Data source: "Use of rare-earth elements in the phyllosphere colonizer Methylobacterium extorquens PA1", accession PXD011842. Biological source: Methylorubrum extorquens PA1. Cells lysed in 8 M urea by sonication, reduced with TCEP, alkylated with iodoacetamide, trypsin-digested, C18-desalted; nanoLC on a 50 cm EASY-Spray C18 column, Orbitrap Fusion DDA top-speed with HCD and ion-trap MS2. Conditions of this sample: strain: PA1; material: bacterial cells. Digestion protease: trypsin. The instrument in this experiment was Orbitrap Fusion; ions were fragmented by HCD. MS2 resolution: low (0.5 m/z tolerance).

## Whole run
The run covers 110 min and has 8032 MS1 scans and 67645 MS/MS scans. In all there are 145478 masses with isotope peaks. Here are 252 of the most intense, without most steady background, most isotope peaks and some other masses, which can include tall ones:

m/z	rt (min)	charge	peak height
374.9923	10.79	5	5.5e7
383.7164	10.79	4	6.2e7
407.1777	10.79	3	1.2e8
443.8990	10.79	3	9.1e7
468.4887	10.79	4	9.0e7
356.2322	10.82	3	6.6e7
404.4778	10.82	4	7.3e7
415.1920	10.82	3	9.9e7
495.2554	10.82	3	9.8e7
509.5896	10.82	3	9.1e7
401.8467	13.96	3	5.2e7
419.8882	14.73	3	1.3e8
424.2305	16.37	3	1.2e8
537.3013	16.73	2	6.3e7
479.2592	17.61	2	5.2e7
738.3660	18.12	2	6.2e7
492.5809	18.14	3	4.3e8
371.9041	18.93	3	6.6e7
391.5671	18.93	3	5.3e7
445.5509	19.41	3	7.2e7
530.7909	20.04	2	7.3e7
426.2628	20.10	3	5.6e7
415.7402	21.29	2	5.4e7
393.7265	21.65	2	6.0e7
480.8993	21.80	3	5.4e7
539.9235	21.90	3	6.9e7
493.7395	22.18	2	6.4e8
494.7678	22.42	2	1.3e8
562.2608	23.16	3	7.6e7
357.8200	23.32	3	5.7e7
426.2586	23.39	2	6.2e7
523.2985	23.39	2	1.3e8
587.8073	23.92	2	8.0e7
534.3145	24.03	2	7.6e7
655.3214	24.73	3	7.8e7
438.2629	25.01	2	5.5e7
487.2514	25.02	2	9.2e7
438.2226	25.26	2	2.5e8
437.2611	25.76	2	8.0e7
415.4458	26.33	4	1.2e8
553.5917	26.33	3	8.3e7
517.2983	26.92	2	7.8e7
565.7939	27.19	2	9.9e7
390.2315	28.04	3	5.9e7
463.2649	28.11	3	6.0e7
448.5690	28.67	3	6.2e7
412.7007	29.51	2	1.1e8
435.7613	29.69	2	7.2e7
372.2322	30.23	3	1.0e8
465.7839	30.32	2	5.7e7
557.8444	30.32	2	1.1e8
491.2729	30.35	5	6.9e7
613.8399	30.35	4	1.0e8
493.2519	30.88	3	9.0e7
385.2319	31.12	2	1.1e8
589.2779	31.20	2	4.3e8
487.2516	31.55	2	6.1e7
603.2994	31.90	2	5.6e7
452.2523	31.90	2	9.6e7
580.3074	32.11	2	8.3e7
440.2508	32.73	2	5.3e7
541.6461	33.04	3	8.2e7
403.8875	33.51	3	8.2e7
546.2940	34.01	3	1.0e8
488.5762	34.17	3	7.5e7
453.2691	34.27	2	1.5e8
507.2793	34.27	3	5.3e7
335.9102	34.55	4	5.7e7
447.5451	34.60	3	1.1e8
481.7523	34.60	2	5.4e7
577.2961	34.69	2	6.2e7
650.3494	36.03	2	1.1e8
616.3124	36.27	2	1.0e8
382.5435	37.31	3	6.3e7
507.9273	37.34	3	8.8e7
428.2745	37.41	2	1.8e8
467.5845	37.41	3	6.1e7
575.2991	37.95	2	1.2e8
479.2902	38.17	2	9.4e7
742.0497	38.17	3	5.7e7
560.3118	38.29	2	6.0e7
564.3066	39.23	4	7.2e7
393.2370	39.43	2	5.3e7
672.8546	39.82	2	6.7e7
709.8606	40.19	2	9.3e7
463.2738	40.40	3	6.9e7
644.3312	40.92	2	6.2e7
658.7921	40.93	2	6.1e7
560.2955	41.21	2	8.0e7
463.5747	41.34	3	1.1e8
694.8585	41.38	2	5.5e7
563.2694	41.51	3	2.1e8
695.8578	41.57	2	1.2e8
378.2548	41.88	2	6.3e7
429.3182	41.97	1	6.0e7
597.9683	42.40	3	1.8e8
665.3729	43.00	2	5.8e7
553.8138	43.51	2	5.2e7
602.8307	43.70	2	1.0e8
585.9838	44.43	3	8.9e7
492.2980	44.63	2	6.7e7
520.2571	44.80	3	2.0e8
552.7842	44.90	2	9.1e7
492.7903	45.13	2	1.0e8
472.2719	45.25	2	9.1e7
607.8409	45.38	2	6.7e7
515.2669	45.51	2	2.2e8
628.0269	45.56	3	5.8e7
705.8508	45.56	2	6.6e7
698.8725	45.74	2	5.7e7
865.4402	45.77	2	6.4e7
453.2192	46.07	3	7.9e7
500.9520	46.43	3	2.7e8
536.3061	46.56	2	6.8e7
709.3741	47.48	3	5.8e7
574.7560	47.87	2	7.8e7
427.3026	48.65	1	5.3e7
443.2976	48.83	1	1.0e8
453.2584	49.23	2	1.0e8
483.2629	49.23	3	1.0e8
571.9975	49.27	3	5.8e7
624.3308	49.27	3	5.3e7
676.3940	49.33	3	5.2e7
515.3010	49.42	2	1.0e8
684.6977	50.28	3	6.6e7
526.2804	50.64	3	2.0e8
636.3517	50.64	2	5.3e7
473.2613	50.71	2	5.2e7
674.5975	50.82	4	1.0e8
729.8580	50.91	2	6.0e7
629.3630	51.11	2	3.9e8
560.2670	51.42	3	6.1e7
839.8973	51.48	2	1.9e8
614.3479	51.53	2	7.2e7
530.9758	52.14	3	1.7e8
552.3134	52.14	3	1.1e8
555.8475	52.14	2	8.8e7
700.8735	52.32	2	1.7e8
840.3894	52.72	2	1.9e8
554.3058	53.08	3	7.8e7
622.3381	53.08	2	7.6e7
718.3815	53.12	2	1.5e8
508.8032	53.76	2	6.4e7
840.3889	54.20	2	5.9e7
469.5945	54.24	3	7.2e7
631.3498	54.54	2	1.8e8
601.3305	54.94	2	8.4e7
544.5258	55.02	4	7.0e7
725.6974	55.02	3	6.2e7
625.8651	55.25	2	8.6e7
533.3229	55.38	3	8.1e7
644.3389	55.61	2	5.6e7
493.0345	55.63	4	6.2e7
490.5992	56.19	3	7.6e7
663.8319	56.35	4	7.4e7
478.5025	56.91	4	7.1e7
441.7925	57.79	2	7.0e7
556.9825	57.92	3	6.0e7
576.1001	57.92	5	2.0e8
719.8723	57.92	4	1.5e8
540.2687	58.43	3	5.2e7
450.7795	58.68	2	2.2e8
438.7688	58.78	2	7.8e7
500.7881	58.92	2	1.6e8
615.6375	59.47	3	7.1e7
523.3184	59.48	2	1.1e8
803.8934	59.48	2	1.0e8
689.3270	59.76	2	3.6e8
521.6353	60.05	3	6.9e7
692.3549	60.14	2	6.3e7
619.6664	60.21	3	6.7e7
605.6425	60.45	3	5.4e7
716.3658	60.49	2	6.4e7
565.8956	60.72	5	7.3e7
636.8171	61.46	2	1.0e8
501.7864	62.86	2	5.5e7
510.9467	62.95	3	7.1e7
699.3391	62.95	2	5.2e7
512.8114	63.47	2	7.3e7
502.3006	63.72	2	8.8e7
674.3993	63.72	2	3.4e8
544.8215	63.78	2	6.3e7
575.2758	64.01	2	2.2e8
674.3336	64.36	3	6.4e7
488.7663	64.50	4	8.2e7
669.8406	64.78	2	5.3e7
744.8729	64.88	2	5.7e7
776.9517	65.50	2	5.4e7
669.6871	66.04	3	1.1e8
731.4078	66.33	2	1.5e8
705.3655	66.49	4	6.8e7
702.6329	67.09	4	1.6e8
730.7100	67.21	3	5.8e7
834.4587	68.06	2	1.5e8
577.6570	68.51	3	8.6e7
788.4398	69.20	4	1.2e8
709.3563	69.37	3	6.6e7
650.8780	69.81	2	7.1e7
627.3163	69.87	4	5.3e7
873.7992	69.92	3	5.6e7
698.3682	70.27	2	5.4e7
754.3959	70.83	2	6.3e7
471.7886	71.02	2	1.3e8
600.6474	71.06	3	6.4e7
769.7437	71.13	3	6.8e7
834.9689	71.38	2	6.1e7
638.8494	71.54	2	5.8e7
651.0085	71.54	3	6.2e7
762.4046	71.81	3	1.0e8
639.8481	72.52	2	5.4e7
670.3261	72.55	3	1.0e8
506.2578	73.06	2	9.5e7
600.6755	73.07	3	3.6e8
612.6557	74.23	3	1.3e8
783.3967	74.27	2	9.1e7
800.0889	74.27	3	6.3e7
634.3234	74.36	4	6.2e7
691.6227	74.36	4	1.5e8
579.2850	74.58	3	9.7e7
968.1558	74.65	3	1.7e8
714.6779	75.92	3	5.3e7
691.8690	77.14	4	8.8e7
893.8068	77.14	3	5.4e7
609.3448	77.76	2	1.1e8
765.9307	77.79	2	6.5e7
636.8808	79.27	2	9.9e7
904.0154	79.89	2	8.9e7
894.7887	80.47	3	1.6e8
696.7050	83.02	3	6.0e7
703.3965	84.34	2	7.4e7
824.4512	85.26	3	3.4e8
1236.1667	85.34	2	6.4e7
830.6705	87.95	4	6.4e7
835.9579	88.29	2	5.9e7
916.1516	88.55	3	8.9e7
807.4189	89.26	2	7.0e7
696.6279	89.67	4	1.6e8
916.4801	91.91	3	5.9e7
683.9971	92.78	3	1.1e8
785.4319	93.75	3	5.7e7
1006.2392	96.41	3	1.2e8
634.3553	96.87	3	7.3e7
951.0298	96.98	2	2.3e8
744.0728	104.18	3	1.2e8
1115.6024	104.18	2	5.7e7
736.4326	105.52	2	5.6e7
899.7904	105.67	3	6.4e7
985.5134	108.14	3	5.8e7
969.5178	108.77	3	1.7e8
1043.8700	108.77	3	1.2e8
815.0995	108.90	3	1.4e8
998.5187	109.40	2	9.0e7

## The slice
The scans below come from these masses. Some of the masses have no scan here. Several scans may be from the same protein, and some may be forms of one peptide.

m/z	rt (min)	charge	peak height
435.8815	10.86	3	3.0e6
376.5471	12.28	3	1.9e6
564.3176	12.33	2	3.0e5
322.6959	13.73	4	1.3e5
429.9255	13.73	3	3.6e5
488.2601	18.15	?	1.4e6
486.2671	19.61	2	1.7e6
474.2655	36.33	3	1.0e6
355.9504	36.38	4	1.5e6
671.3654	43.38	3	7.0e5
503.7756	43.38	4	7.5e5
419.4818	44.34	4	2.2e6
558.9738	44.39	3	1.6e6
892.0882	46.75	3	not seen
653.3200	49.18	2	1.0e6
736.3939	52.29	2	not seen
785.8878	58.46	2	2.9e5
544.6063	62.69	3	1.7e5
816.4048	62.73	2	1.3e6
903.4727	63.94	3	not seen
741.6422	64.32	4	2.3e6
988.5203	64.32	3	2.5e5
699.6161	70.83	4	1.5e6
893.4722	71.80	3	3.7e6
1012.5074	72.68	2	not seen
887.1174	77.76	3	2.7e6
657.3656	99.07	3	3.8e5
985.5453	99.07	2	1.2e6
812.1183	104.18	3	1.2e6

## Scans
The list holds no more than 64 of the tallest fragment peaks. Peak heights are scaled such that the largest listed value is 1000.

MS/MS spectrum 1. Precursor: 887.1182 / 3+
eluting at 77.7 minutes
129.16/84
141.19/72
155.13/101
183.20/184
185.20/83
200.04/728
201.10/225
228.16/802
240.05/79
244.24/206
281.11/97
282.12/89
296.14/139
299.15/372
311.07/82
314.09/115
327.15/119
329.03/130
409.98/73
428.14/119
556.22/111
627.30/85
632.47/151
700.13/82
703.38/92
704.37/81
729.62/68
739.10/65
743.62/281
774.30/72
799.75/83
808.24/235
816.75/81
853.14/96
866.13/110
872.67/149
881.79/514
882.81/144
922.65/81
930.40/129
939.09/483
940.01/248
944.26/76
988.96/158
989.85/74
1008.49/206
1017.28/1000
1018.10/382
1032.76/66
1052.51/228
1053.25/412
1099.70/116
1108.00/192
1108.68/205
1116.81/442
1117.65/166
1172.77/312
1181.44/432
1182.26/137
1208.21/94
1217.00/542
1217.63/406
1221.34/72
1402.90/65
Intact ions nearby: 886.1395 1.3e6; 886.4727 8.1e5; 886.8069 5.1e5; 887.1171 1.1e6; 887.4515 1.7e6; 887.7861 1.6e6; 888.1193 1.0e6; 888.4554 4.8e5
Assigned peaks:
y19^2 1017.28
b2 228.16
a2 200.04
y23^2 1217.00
y17^2 939.09
y21^2 1116.81
y22^2 1181.44
b3 299.15
y14^2 743.62
y15^2 808.24
y20^2 1052.51
y2 244.24
y18^2 988.96
y6 632.47
b4 428.14
y3-17 or b6^2 314.09
b5 556.22
b3-18 281.11
y7 703.38
b6 627.30
y1-18 129.16
y13^2 700.13
b17^2 922.65
b14^2 729.62
Best match: NLAEQAGVDFESPVRETIAPFGSPK
Certainty: high, 99%
Source protein: Pseudouridine synthase (KEC54_21785, A0AAX3WC06, Methylorubrum extorquens)

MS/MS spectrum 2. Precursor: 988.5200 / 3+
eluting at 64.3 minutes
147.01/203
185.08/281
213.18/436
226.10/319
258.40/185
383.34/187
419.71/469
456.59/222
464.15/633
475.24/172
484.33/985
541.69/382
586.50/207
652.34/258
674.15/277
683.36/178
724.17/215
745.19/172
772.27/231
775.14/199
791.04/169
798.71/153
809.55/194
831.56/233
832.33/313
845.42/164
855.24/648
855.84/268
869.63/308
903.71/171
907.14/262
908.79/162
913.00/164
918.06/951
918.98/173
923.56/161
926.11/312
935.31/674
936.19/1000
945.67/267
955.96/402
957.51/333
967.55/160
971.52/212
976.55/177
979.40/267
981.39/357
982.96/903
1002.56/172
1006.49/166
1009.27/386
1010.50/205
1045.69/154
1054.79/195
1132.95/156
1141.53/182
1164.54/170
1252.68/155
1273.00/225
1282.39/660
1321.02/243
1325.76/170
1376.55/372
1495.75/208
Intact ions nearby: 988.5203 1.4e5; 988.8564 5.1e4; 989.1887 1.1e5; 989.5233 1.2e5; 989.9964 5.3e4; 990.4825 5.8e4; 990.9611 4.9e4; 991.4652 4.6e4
Assigned peaks:
y8^2 484.33
y25^3 or y16-18^2 918.06
parent-18^3 982.96
y23^2 1282.39
y23^3 855.24
y7^2 419.71
b2 213.18
y26^3 955.96
y9^2 541.69
y25^2 1376.55
a2 185.08
b15-18^2 775.14
b20-18^2 1054.79
b4-18 383.34
y20^2 1141.53
y24^2 1325.76
b12-18 1164.54
y8 967.55
b24^2 1252.68
Best match: VLTSPAINVTDADRITVDDEPLPARER
Certainty: fairly high, 90%
Source protein: Pseudouridine synthase (KEC54_21785, A0AAX3WC06, Methylorubrum extorquens)

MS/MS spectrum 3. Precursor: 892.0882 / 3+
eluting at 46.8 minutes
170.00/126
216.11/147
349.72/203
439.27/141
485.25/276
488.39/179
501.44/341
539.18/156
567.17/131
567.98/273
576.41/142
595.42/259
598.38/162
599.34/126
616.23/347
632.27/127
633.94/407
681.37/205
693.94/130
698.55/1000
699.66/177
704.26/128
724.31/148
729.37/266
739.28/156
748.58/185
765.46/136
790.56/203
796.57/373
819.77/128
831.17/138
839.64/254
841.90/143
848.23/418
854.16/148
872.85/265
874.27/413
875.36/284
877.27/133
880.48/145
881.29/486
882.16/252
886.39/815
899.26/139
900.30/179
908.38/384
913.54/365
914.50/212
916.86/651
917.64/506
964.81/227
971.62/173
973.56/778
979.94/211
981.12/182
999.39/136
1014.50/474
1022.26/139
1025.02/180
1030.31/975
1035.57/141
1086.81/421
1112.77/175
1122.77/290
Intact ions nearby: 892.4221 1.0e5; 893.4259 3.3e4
Assigned peaks:
y8 698.55
y20^2 1030.31
parent-18^3 886.39
y19^2 973.56
y18^2 916.86
b17^2 881.29
y11 1014.50
y21^2 1086.81
y17^2 848.23
y13^2 633.94
y24^3 796.57
y10 913.54
b7 616.23
b22^2 1122.77
b6-18 485.25
b8 729.37
y10+i 914.50
y8^2 349.72
y6 488.39
y8+i 699.66
y5^2 216.11
y12^2 576.41
b16^2 831.17
Best match: DGDGSALIIHANEDDHTSQPIGGAGAR
Certainty: fairly high, 90%
Source protein: Superoxide dismutase [Cu-Zn] (KEC54_24115, A0AAX3WN25, Methylorubrum extorquens)

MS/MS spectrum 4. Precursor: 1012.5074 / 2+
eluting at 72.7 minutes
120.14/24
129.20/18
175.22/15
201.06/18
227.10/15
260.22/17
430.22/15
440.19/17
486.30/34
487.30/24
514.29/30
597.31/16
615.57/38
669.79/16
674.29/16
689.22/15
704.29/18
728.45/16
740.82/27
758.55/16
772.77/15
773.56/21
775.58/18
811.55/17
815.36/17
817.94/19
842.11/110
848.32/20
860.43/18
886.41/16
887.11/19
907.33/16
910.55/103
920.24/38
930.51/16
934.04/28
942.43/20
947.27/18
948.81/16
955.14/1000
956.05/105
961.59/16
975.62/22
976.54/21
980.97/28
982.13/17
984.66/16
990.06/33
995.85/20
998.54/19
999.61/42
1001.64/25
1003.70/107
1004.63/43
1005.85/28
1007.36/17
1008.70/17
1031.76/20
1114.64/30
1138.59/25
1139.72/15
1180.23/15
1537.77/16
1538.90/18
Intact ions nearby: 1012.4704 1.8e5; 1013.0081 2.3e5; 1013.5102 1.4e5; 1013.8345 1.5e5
Assigned peaks:
y17^2 955.14
y15^2 842.11
parent-18^2 1003.70
y8 910.55
b9 999.61
y4 514.29
b10 1114.64
immonium F 120.14
y1 175.22
Best match: DPEGRPTVFDGLPEELPR
Certainty: fairly high, 90%
Source protein: Pseudouridine synthase (KEC54_21785, A0AAX3WC06, Methylorubrum extorquens)

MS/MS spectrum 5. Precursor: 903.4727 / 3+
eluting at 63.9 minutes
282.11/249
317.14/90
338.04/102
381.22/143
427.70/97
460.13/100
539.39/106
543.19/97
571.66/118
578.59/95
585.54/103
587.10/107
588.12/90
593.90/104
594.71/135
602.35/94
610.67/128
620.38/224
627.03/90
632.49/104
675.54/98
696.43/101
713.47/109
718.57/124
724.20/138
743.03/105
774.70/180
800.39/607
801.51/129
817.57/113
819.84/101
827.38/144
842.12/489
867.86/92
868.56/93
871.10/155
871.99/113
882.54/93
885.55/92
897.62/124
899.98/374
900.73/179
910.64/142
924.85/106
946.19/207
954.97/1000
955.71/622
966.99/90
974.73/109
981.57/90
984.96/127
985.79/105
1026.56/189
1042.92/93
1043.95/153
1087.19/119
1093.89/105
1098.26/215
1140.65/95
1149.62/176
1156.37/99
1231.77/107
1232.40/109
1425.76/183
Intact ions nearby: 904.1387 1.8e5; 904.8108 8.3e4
Relative to scan 4, this peptide measures about 684.40 Da heavier. Shared peaks include that scan's y8, y15^2 and y17^2.
Assigned peaks:
y17^2 954.97
b8 800.39
y15^2 842.12
b17^2 899.98
b12^2 620.38
b21^2 1098.26
b10 1026.56
y8 910.64
b8+i 801.51
b19^2 984.96
y10^2 587.10
y18^3 675.54
Best match: GVVTTARDPEGRPTVFDGLPEELPR
Certainty: fairly high, 90%
Source protein: Pseudouridine synthase (KEC54_21785, A0AAX3WC06, Methylorubrum extorquens)

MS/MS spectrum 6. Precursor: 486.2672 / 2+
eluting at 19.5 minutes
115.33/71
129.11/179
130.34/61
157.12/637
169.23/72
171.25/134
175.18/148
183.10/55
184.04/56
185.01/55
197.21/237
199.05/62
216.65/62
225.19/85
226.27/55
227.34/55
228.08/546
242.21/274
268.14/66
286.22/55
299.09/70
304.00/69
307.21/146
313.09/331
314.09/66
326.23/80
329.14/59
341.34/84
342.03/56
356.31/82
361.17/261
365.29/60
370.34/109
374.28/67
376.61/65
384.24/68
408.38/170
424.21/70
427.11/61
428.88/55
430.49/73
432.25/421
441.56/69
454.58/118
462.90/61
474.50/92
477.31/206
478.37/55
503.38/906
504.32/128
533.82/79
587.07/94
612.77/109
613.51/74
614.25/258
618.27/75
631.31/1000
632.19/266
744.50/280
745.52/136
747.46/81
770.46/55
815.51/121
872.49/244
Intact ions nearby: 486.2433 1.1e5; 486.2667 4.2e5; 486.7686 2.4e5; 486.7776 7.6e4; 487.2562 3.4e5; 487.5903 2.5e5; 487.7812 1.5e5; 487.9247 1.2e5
Assigned peaks:
y6 631.31
y5 503.38
b2 157.12
b3 228.08
y4 432.25
y7 744.50
y6+i 632.19
y3 361.17
y9 872.49
parent-18^2 477.31
a2 129.11
y8^2 408.38
y1 175.18
y6-18^2 307.21
y7+i 745.52
y5+i 504.32
y8 815.51
b4 341.34
y2-18 286.22
Best match: VGAIQAAGER
Certainty: high, 99%
Source protein: Pseudouridine synthase (KEC54_21785, A0AAX3WC06, Methylorubrum extorquens)

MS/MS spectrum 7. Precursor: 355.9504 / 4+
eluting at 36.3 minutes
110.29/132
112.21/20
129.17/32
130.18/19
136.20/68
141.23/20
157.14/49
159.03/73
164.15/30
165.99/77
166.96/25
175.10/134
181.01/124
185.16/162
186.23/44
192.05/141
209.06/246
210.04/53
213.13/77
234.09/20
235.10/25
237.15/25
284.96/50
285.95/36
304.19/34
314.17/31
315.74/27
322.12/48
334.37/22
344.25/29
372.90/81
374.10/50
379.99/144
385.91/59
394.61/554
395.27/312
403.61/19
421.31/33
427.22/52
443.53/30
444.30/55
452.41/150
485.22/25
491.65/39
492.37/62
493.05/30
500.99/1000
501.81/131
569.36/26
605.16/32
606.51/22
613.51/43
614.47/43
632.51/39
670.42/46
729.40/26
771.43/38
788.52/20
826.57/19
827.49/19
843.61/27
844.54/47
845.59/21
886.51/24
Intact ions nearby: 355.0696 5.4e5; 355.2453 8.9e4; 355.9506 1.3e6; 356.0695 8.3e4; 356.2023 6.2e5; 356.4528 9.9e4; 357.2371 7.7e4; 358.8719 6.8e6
Assigned peaks:
y8^2 500.99
y6^2 394.61
a2 185.16
y7^2 452.41
y9^3 379.99
y1 175.10
immonium H 110.29
b2 213.13
immonium W 159.03
y3 444.30
b4 421.31
y9^2 569.36
y6 788.52
Best match: VIAHPDTGWLRR
Certainty: high, 99%
Source protein: Pseudouridine synthase (KEC54_21785, A0AAX3WC06, Methylorubrum extorquens)

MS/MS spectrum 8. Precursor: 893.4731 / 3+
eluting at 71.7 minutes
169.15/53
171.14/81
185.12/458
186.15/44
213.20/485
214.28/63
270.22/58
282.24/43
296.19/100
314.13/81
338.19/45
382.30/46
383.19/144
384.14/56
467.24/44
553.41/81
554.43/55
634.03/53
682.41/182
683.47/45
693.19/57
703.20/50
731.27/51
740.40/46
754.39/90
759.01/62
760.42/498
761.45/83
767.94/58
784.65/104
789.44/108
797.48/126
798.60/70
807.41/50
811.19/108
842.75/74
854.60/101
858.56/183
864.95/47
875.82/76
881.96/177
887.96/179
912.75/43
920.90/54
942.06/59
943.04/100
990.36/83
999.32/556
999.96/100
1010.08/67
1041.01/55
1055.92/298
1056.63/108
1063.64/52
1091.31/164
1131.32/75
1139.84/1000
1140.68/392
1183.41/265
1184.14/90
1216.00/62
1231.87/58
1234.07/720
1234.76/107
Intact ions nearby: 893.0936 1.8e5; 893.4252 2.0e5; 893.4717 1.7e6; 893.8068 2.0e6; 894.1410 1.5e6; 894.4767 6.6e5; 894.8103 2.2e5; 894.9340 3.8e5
Compared with scan 2, the neutral mass is about 285.14 Da lighter. Shared peaks include scan 2's b2. Shifted by that mass, divided by the ion's charge: that scan's y23^2 to 1139.84 (y21^2 here), y23^3 to 760.42 (y21^3 here), y24^2 to 1183.41 (y22^2 here), y25^2 to 1234.07 (y23^2 here).
Assigned peaks:
y21^2 1139.84
y23^2 1234.07
y18^2 or b19^2 999.32
y21^3 760.42
b2 213.20
a2 185.12
y19^2 1055.92
y22^2 1183.41
y6 or b7 682.41
y20^2 1091.31
b4-18 383.19
y7 797.48
y22^3 789.44
y14^2 784.65
b3-18 296.19
b3 314.13
y5 553.41
y7+i 798.60
b20^2 1063.64
Best match: VLTSPAINVTDADRITVDDEPLPAR
Certainty: high, 99%
Source protein: Pseudouridine synthase (KEC54_21785, A0AAX3WC06, Methylorubrum extorquens)

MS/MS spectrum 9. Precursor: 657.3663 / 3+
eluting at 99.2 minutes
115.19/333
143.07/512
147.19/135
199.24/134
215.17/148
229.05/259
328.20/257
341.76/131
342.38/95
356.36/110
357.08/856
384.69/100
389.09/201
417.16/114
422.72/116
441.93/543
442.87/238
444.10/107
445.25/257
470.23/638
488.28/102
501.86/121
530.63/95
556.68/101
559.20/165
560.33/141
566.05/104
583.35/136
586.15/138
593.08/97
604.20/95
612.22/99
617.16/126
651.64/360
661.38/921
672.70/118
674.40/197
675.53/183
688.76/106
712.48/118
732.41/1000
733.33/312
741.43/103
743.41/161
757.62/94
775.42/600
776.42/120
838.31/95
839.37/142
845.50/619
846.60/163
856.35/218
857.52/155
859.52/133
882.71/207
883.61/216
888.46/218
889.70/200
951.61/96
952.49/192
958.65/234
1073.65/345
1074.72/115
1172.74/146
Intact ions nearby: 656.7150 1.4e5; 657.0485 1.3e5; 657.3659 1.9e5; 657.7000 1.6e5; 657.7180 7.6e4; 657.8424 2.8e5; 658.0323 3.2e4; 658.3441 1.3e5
Assigned peaks:
y8 775.42
parent-18^3 651.64
b2^2 115.19
b2 229.05
y5 445.25
b8 856.35
y9 888.46
y7 674.40
b7 743.41
b8+i 857.52
b8-17 839.37
y6 560.33
y1 147.19
y8+i 776.42
b8-18 838.31
Best match: LDINTEGLLLLTNDGGLAK
Certainty: high, 99%
Source protein: Pseudouridine synthase (KEC54_21785, A0AAX3WC06, Methylorubrum extorquens)

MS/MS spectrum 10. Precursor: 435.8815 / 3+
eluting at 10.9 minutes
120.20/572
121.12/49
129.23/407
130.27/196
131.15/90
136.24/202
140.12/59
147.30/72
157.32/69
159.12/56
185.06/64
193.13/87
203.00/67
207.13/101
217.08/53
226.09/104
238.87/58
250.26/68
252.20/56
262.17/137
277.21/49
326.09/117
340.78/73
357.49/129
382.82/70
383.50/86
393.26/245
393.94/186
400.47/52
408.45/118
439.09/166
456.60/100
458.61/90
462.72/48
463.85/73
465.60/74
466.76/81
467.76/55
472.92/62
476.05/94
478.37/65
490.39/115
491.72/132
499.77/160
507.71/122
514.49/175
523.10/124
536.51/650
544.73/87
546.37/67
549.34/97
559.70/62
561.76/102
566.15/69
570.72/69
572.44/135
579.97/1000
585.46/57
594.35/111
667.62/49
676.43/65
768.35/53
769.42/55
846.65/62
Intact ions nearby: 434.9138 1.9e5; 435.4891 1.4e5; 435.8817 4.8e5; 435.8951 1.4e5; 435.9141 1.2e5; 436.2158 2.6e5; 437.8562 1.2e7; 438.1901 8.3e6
Assigned peaks:
b11^2 579.97
immonium F 120.20
y1-18 129.23
y2 262.17
b10^2 523.10
y4 or b5 490.39
y8^2 458.61
y10^2 544.73
y1 147.30
Best match: AFGDVTQPDLDK
Certainty: medium, 75%
Source protein: Pseudouridine synthase (KEC54_21785, A0AAX3WC06, Methylorubrum extorquens), if the peptide is right

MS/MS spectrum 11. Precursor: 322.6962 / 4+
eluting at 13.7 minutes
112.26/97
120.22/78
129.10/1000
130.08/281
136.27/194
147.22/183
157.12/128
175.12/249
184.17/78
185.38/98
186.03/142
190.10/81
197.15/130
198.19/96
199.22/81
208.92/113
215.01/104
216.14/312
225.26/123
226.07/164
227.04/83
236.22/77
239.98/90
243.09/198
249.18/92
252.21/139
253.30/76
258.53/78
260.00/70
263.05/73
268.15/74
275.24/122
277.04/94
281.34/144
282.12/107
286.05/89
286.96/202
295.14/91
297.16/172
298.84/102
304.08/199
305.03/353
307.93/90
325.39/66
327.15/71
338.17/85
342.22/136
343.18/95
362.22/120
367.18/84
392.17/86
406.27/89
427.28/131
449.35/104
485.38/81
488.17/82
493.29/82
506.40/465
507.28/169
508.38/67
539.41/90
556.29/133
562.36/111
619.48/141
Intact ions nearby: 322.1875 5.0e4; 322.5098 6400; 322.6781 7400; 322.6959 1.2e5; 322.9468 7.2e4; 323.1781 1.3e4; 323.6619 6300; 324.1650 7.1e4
Assigned peaks:
y1-18 129.10
y5 506.40
y1 147.22
y5+i 507.28
y6 619.48
b4 427.28
y2 275.24
y4 449.35
Best match: LANKLELGSSKK
Certainty: high, 99%
Source protein: Uncharacterized protein (BK022_18835, A0A1S1P4F2, Methylorubrum extorquens)

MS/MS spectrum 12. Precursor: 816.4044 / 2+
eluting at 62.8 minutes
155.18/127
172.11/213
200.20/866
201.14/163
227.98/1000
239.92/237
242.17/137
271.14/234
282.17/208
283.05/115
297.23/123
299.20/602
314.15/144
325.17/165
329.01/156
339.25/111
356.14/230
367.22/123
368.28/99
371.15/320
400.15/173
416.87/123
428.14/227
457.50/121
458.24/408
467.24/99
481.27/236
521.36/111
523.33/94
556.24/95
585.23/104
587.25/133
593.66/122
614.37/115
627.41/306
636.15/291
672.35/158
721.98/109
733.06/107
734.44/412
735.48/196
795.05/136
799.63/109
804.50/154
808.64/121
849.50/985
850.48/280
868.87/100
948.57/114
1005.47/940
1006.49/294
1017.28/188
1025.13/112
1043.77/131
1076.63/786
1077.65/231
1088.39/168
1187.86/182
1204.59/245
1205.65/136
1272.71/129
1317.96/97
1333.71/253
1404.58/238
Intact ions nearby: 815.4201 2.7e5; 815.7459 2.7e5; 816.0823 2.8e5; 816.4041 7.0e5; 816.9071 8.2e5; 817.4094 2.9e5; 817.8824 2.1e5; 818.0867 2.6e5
Relative to scan 1, this peptide measures about 1027.54 Da lighter. Recurring here: scan 1's b2, b3, b4, b5 and b6.
Assigned peaks:
b2 227.98
y7 849.50
y9 1005.47
a2 200.20
y10 1076.63
b3 299.20
y6 734.44
y4 458.24
y3 371.15
b6 627.41
y9+i 1006.49
y7+i 850.48
y12 1333.71
y11 1204.59
y13 1404.58
a3 271.14
y10+i 1077.65
b4 428.14
b3-17 282.17
y6+i 735.48
a4 400.15
y11+i 1205.65
y5 587.25
y8 948.57
b5 556.24
Best match: NLAEQAGVDFESPVR
Certainty: high, 99%
Source protein: Pseudouridine synthase (KEC54_21785, A0AAX3WC06, Methylorubrum extorquens)

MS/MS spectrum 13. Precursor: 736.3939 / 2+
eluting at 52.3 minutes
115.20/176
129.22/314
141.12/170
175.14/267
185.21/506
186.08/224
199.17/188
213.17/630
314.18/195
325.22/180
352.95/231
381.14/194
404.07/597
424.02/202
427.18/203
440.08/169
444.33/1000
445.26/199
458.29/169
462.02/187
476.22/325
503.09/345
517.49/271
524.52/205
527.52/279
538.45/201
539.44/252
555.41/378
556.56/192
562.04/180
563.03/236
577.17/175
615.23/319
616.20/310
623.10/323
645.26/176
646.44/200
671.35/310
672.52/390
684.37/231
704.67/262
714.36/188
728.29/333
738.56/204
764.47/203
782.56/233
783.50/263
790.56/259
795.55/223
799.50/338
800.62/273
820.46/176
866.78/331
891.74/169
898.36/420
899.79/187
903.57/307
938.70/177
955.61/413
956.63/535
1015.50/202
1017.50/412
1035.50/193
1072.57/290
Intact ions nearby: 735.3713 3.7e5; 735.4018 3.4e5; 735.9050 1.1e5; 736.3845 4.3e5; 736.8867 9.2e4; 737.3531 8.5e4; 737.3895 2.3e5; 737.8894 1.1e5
Assigned peaks:
b2 213.17
a2 185.21
parent-17^2 728.29
y4 476.22
y8 903.57
y1 175.14
y7 790.56
b3 314.18
y5 577.17
y4-18 458.29
Best match: VLTSPAINVTDADR
Certainty: low, 55%
Source protein: Pseudouridine synthase (KEC54_21785, A0AAX3WC06, Methylorubrum extorquens), if the peptide is right

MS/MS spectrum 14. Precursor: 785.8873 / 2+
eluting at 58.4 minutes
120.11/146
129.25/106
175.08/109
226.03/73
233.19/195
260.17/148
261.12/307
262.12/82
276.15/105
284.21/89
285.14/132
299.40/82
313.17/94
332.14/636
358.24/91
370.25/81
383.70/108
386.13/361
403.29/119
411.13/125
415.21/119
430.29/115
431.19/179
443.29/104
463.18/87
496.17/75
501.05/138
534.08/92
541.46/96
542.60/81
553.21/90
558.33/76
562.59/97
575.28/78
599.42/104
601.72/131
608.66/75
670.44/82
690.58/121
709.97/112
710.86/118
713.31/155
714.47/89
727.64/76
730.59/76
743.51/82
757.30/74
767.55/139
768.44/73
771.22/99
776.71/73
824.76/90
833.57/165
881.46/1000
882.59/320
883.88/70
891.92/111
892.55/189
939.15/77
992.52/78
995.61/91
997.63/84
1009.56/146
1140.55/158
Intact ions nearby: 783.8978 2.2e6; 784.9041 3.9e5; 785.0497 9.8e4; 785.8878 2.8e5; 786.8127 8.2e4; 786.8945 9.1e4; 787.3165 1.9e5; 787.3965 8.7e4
Assigned peaks:
y8 881.46
b3 332.14
y3 386.13
y8+i 882.59
b2 261.12
a2 233.19
b4 431.19
y10 1140.55
y6 713.31
y9 1009.56
y4 501.05
b6 690.58
a4 403.29
y1 175.08
y6+i 714.47
y9-17 992.52
y9-18^2 496.17
Best match: FLAVMQPAPDDPNR
Certainty: high, 99%
Source protein: Uncharacterized protein (BK022_18835, A0A1S1P4F2, Methylorubrum extorquens)

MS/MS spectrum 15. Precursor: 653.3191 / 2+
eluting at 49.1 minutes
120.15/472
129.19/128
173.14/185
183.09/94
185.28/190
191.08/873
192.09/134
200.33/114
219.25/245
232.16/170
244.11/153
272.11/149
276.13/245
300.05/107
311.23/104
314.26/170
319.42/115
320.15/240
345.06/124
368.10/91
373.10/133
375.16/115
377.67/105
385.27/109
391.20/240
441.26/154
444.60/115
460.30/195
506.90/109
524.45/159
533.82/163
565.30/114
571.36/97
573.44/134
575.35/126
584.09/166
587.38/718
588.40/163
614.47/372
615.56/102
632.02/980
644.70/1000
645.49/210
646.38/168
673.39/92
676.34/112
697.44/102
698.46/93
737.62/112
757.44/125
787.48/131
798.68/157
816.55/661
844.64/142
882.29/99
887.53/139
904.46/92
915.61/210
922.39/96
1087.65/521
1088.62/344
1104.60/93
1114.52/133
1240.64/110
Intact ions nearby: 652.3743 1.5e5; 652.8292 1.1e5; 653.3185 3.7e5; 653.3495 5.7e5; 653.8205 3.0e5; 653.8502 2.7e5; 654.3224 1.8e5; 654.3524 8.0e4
Assigned peaks:
parent-18^2 644.70
a2 191.08
y5 587.38
y7 816.55
y10 1087.65
immonium F 120.15
y10+i 1088.62
b2 219.25
b3 276.13
b4 391.20
y8 915.61
y5+i 588.40
b6-18 573.44
y1-18 129.19
y6-18 697.44
Best match: AFGDVTQPDLDK
Certainty: high, 99%
Source protein: Pseudouridine synthase (KEC54_21785, A0AAX3WC06, Methylorubrum extorquens)

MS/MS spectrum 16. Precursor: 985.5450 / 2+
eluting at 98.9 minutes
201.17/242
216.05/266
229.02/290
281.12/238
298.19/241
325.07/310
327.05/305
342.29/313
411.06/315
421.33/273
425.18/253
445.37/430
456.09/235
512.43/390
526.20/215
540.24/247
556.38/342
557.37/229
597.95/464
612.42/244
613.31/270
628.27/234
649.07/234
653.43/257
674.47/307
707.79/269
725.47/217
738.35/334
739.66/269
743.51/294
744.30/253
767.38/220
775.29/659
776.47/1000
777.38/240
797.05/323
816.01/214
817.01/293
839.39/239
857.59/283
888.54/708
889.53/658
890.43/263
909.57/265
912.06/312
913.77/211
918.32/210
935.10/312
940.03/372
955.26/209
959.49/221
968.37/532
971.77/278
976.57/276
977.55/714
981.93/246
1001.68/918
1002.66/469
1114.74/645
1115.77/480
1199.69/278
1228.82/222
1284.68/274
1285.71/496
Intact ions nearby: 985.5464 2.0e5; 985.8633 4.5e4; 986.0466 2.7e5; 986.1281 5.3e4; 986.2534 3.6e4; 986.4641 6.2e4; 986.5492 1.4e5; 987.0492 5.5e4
Same neutral mass as scan 9, in a different charge state and at about the same time. Recurring here: that scan's b7, y5, y7 and y9.
Assigned peaks:
y10 1001.68
y9 888.54
y11 1114.74
y11+i 1115.77
y10+i 1002.66
y5 445.37
b3 342.29
y7 674.47
b7 743.51
parent-18^2 976.57
a2 or y2-17 201.17
b5 557.37
b7-18 725.47
Best match: LDINTEGLLLLTNDGGLAK
Certainty: high, 99%
Source protein: Pseudouridine synthase (KEC54_21785, A0AAX3WC06, Methylorubrum extorquens)

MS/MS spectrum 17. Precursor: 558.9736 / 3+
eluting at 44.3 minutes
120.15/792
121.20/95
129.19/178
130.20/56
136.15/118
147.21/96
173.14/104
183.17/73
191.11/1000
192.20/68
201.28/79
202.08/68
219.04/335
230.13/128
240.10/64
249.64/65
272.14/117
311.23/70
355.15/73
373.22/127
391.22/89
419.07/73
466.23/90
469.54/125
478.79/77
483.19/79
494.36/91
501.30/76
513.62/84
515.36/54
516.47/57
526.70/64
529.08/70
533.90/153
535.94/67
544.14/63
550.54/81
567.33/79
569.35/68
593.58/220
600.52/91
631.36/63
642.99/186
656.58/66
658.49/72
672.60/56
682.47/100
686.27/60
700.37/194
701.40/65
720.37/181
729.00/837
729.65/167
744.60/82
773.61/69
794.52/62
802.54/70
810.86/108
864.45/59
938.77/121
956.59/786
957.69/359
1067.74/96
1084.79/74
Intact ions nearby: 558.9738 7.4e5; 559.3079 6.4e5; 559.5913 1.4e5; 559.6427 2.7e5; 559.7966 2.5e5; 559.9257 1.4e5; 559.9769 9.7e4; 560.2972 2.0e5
Relative to scan 15, the neutral mass is about 369.28 Da heavier. The peaks in common include that scan's b2 and b4. Moved by the same mass: scan 15's y5 to 956.59 (y8 here).
Assigned peaks:
a2 191.11
y13^2 729.00
immonium F 120.15
y8 956.59
y8+i 957.69
b2 219.04
y10^2 593.58
y12^2 700.37
y11^2 642.99
y1-18 129.19
y9-18^2 533.90
b4-18 or y6^2 373.22
y1 147.21
b9^2 466.23
b4 391.22
y6 744.60
y8^2 478.79
y9 1084.79
y14^2 802.54
y5 631.36
y4 516.47
Best match: AFGDVTQPDLDKLKK
Certainty: high, 99%
Source protein: Pseudouridine synthase (KEC54_21785, A0AAX3WC06, Methylorubrum extorquens)

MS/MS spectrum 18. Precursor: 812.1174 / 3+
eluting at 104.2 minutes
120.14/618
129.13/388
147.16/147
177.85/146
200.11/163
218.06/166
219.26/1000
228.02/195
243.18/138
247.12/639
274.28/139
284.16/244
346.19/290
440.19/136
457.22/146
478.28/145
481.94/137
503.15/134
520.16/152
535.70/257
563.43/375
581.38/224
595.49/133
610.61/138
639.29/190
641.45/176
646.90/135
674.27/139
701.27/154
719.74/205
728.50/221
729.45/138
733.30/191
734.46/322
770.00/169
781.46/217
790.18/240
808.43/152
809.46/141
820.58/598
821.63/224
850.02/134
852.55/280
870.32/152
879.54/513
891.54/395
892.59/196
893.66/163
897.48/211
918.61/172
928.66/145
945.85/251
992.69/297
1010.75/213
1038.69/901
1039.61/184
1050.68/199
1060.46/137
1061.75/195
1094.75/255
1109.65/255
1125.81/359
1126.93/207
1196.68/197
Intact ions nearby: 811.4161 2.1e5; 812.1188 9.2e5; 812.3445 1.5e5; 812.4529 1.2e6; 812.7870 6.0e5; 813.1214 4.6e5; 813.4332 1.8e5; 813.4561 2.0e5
Assigned peaks:
a2 219.26
y9 1038.69
b2 247.12
immonium F 120.14
y7 820.58
b9-18 879.54
y8 891.54
y1-18 129.13
b11^2 563.43
b11 1125.81
b10-18 992.69
b3 346.19
y21^2 1094.75
y10 1109.65
y18^2 945.85
y7+i 821.63
b10 1010.75
b11+i 1126.93
y11 1196.68
y8+i 892.59
y9+i 1039.61
y2 218.06
y9^2 520.16
b16^2 or b8-18 808.43
y1 147.16
y4 478.28
Best match: FVVAKPPSAIDLSAFANLDFLAK
Certainty: high, 99%
Source protein: Uncharacterized protein (BK022_18835, A0A1S1P4F2, Methylorubrum extorquens)

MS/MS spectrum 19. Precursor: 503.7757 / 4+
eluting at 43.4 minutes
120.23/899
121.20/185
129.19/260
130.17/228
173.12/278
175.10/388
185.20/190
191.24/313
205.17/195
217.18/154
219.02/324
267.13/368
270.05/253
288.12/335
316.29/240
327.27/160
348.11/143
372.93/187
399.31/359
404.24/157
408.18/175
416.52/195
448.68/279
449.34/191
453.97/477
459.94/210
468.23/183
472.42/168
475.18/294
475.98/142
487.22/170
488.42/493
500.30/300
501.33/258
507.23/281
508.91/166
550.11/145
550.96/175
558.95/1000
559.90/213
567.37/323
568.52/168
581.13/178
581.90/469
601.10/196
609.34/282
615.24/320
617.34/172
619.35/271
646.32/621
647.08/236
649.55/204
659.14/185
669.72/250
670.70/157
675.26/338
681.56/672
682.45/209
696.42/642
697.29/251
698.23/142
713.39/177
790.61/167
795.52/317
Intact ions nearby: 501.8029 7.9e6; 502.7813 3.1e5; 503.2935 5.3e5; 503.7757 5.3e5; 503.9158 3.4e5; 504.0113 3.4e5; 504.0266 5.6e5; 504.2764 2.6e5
Assigned peaks:
y11^2 558.95
immonium F 120.23
b6 696.42
b9-18^2 488.42
y17^3 581.90
b3 399.31
b5 567.37
b7 795.52
y12^2 609.34
y5 507.23
a1 or y1-18 129.19
b6+i 697.29
y9^2 459.94
y13^2 659.14
Best match: RLEPAEVTPTKDPAAAFAK
Certainty: high, 99%
Source protein: Uncharacterized protein (BK022_18835, A0A1S1P4F2, Methylorubrum extorquens)

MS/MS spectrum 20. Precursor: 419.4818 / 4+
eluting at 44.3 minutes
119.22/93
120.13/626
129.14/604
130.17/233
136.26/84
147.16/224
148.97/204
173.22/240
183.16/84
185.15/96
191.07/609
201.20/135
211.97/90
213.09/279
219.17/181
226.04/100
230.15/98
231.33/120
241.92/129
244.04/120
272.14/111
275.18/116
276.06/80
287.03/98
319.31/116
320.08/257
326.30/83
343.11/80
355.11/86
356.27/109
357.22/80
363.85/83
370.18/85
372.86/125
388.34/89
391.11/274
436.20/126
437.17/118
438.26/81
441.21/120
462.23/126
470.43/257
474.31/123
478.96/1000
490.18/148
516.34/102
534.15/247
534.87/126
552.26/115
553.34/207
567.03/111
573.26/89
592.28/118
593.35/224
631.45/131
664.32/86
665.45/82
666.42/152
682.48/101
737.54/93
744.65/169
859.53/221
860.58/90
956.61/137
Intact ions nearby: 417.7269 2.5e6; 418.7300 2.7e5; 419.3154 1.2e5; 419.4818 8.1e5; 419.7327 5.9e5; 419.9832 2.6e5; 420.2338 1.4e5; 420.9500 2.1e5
Same neutral mass as scan 17, at another charge and at about the same time. The peaks in common include that scan's b4, y1, y4, y5, y6, y8, y8^2 and y10^2.
Assigned peaks:
y8^2 478.96
immonium F 120.13
a2 191.07
y1-18 129.14
b4 391.11
y1 147.16
y10^2 593.35
y7 859.53
b2 219.17
y6 744.65
b5 490.18
y8 956.61
y5 631.45
a5 462.23
y2 275.18
y4 516.34
y7+i 860.58
y3 388.34
b6-18 573.26
Best match: AFGDVTQPDLDKLKK
Certainty: high, 99%
Source protein: Pseudouridine synthase (KEC54_21785, A0AAX3WC06, Methylorubrum extorquens)

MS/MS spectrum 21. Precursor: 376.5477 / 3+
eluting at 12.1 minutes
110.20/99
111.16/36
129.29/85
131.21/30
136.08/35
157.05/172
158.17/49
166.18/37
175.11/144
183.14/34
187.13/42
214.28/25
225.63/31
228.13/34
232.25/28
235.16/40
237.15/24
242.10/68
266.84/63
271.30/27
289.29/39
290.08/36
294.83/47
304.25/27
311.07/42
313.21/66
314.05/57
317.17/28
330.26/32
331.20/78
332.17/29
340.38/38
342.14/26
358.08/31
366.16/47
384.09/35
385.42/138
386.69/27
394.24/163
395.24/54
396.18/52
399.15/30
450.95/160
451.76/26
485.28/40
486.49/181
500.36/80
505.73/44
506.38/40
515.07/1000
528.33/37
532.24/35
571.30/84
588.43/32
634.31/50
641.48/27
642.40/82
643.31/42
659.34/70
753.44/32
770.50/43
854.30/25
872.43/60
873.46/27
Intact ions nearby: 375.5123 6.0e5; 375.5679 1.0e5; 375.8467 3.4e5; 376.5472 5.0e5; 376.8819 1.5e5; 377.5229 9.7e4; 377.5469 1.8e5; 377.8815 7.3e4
Relative to scan 6, this peptide measures about 156.10 Da heavier. Shared peaks include that scan's b2, b3 and y1. Moved by the same mass, divided by the ion's charge: scan 6's y4 to 588.43 (y5 here), y5 to 659.34 (y6 here), y8^2 to 486.49 (y9^2 here).
Assigned peaks:
y10^2 515.07
y9^2 486.49
b2 157.05
y7^2 394.24
y8^2 450.95
y1 175.11
y7-18^2 385.42
y5-17 571.30
y6-17 642.40
y2 331.20
y6 659.34
y6-17+i 643.31
b3 228.13
y6^2 330.26
y5 588.43
Best match: VGAIQAAGERR
Certainty: high, 99%
Source protein: Pseudouridine synthase (KEC54_21785, A0AAX3WC06, Methylorubrum extorquens)

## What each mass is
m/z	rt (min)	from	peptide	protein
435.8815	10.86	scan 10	AFGDVTQPDLDK (uncertain)	Pseudouridine synthase (A0AAX3WC06), if the peptide is right
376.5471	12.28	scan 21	VGAIQAAGERR	Pseudouridine synthase (A0AAX3WC06)
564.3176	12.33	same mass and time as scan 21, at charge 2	VGAIQAAGERR	Pseudouridine synthase (A0AAX3WC06)
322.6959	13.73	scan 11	LANKLELGSSKK	Uncharacterized protein (A0A1S1P4F2)
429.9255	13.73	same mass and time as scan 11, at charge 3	LANKLELGSSKK	Uncharacterized protein (A0A1S1P4F2)
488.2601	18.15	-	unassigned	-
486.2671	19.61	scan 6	VGAIQAAGER	Pseudouridine synthase (A0AAX3WC06)
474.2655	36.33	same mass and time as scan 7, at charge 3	VIAHPDTGWLRR	Pseudouridine synthase (A0AAX3WC06)
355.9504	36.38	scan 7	VIAHPDTGWLRR	Pseudouridine synthase (A0AAX3WC06)
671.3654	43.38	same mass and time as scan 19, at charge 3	RLEPAEVTPTKDPAAAFAK	Uncharacterized protein (A0A1S1P4F2)
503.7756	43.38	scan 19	RLEPAEVTPTKDPAAAFAK	Uncharacterized protein (A0A1S1P4F2)
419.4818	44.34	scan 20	AFGDVTQPDLDKLKK	Pseudouridine synthase (A0AAX3WC06)
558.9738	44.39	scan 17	AFGDVTQPDLDKLKK	Pseudouridine synthase (A0AAX3WC06)
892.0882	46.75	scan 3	DGDGSALIIHANEDDHTSQPIGGAGAR	Superoxide dismutase [Cu-Zn] (A0AAX3WN25)
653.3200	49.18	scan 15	AFGDVTQPDLDK	Pseudouridine synthase (A0AAX3WC06)
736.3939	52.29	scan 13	VLTSPAINVTDADR (uncertain)	Pseudouridine synthase (A0AAX3WC06), if the peptide is right
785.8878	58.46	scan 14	FLAVMQPAPDDPNR	Uncharacterized protein (A0A1S1P4F2)
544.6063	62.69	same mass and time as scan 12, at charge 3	NLAEQAGVDFESPVR	Pseudouridine synthase (A0AAX3WC06)
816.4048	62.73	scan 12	NLAEQAGVDFESPVR	Pseudouridine synthase (A0AAX3WC06)
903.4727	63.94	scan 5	GVVTTARDPEGRPTVFDGLPEELPR	Pseudouridine synthase (A0AAX3WC06)
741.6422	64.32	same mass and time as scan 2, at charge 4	VLTSPAINVTDADRITVDDEPLPARER	Pseudouridine synthase (A0AAX3WC06)
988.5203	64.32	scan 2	VLTSPAINVTDADRITVDDEPLPARER	Pseudouridine synthase (A0AAX3WC06)
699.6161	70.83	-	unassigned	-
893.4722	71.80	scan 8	VLTSPAINVTDADRITVDDEPLPAR	Pseudouridine synthase (A0AAX3WC06)
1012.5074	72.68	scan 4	DPEGRPTVFDGLPEELPR	Pseudouridine synthase (A0AAX3WC06)
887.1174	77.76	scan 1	NLAEQAGVDFESPVRETIAPFGSPK	Pseudouridine synthase (A0AAX3WC06)
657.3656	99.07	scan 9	LDINTEGLLLLTNDGGLAK	Pseudouridine synthase (A0AAX3WC06)
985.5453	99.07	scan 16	LDINTEGLLLLTNDGGLAK	Pseudouridine synthase (A0AAX3WC06)
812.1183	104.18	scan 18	FVVAKPPSAIDLSAFANLDFLAK	Uncharacterized protein (A0A1S1P4F2)

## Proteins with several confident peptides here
- Scans 1, 2, 4, 5, 6, 7, 8, 9, 12, 15, 16, 17, 20 and 21: 12 peptides of Pseudouridine synthase (KEC54_21785, A0AAX3WC06, Methylorubrum extorquens). These scans cover residues 54-80, 91-115, 122-152, 157-171, 256-280 and 379-389 of its 674 residues. Scans 10 and 13 may belong here too.
- Scans 11, 14, 18 and 19: 4 peptides of Uncharacterized protein (BK022_18835, A0A1S1P4F2, Methylorubrum extorquens). These scans cover residues 135-157, 166-184, 214-225 and 277-290 of its 361 residues.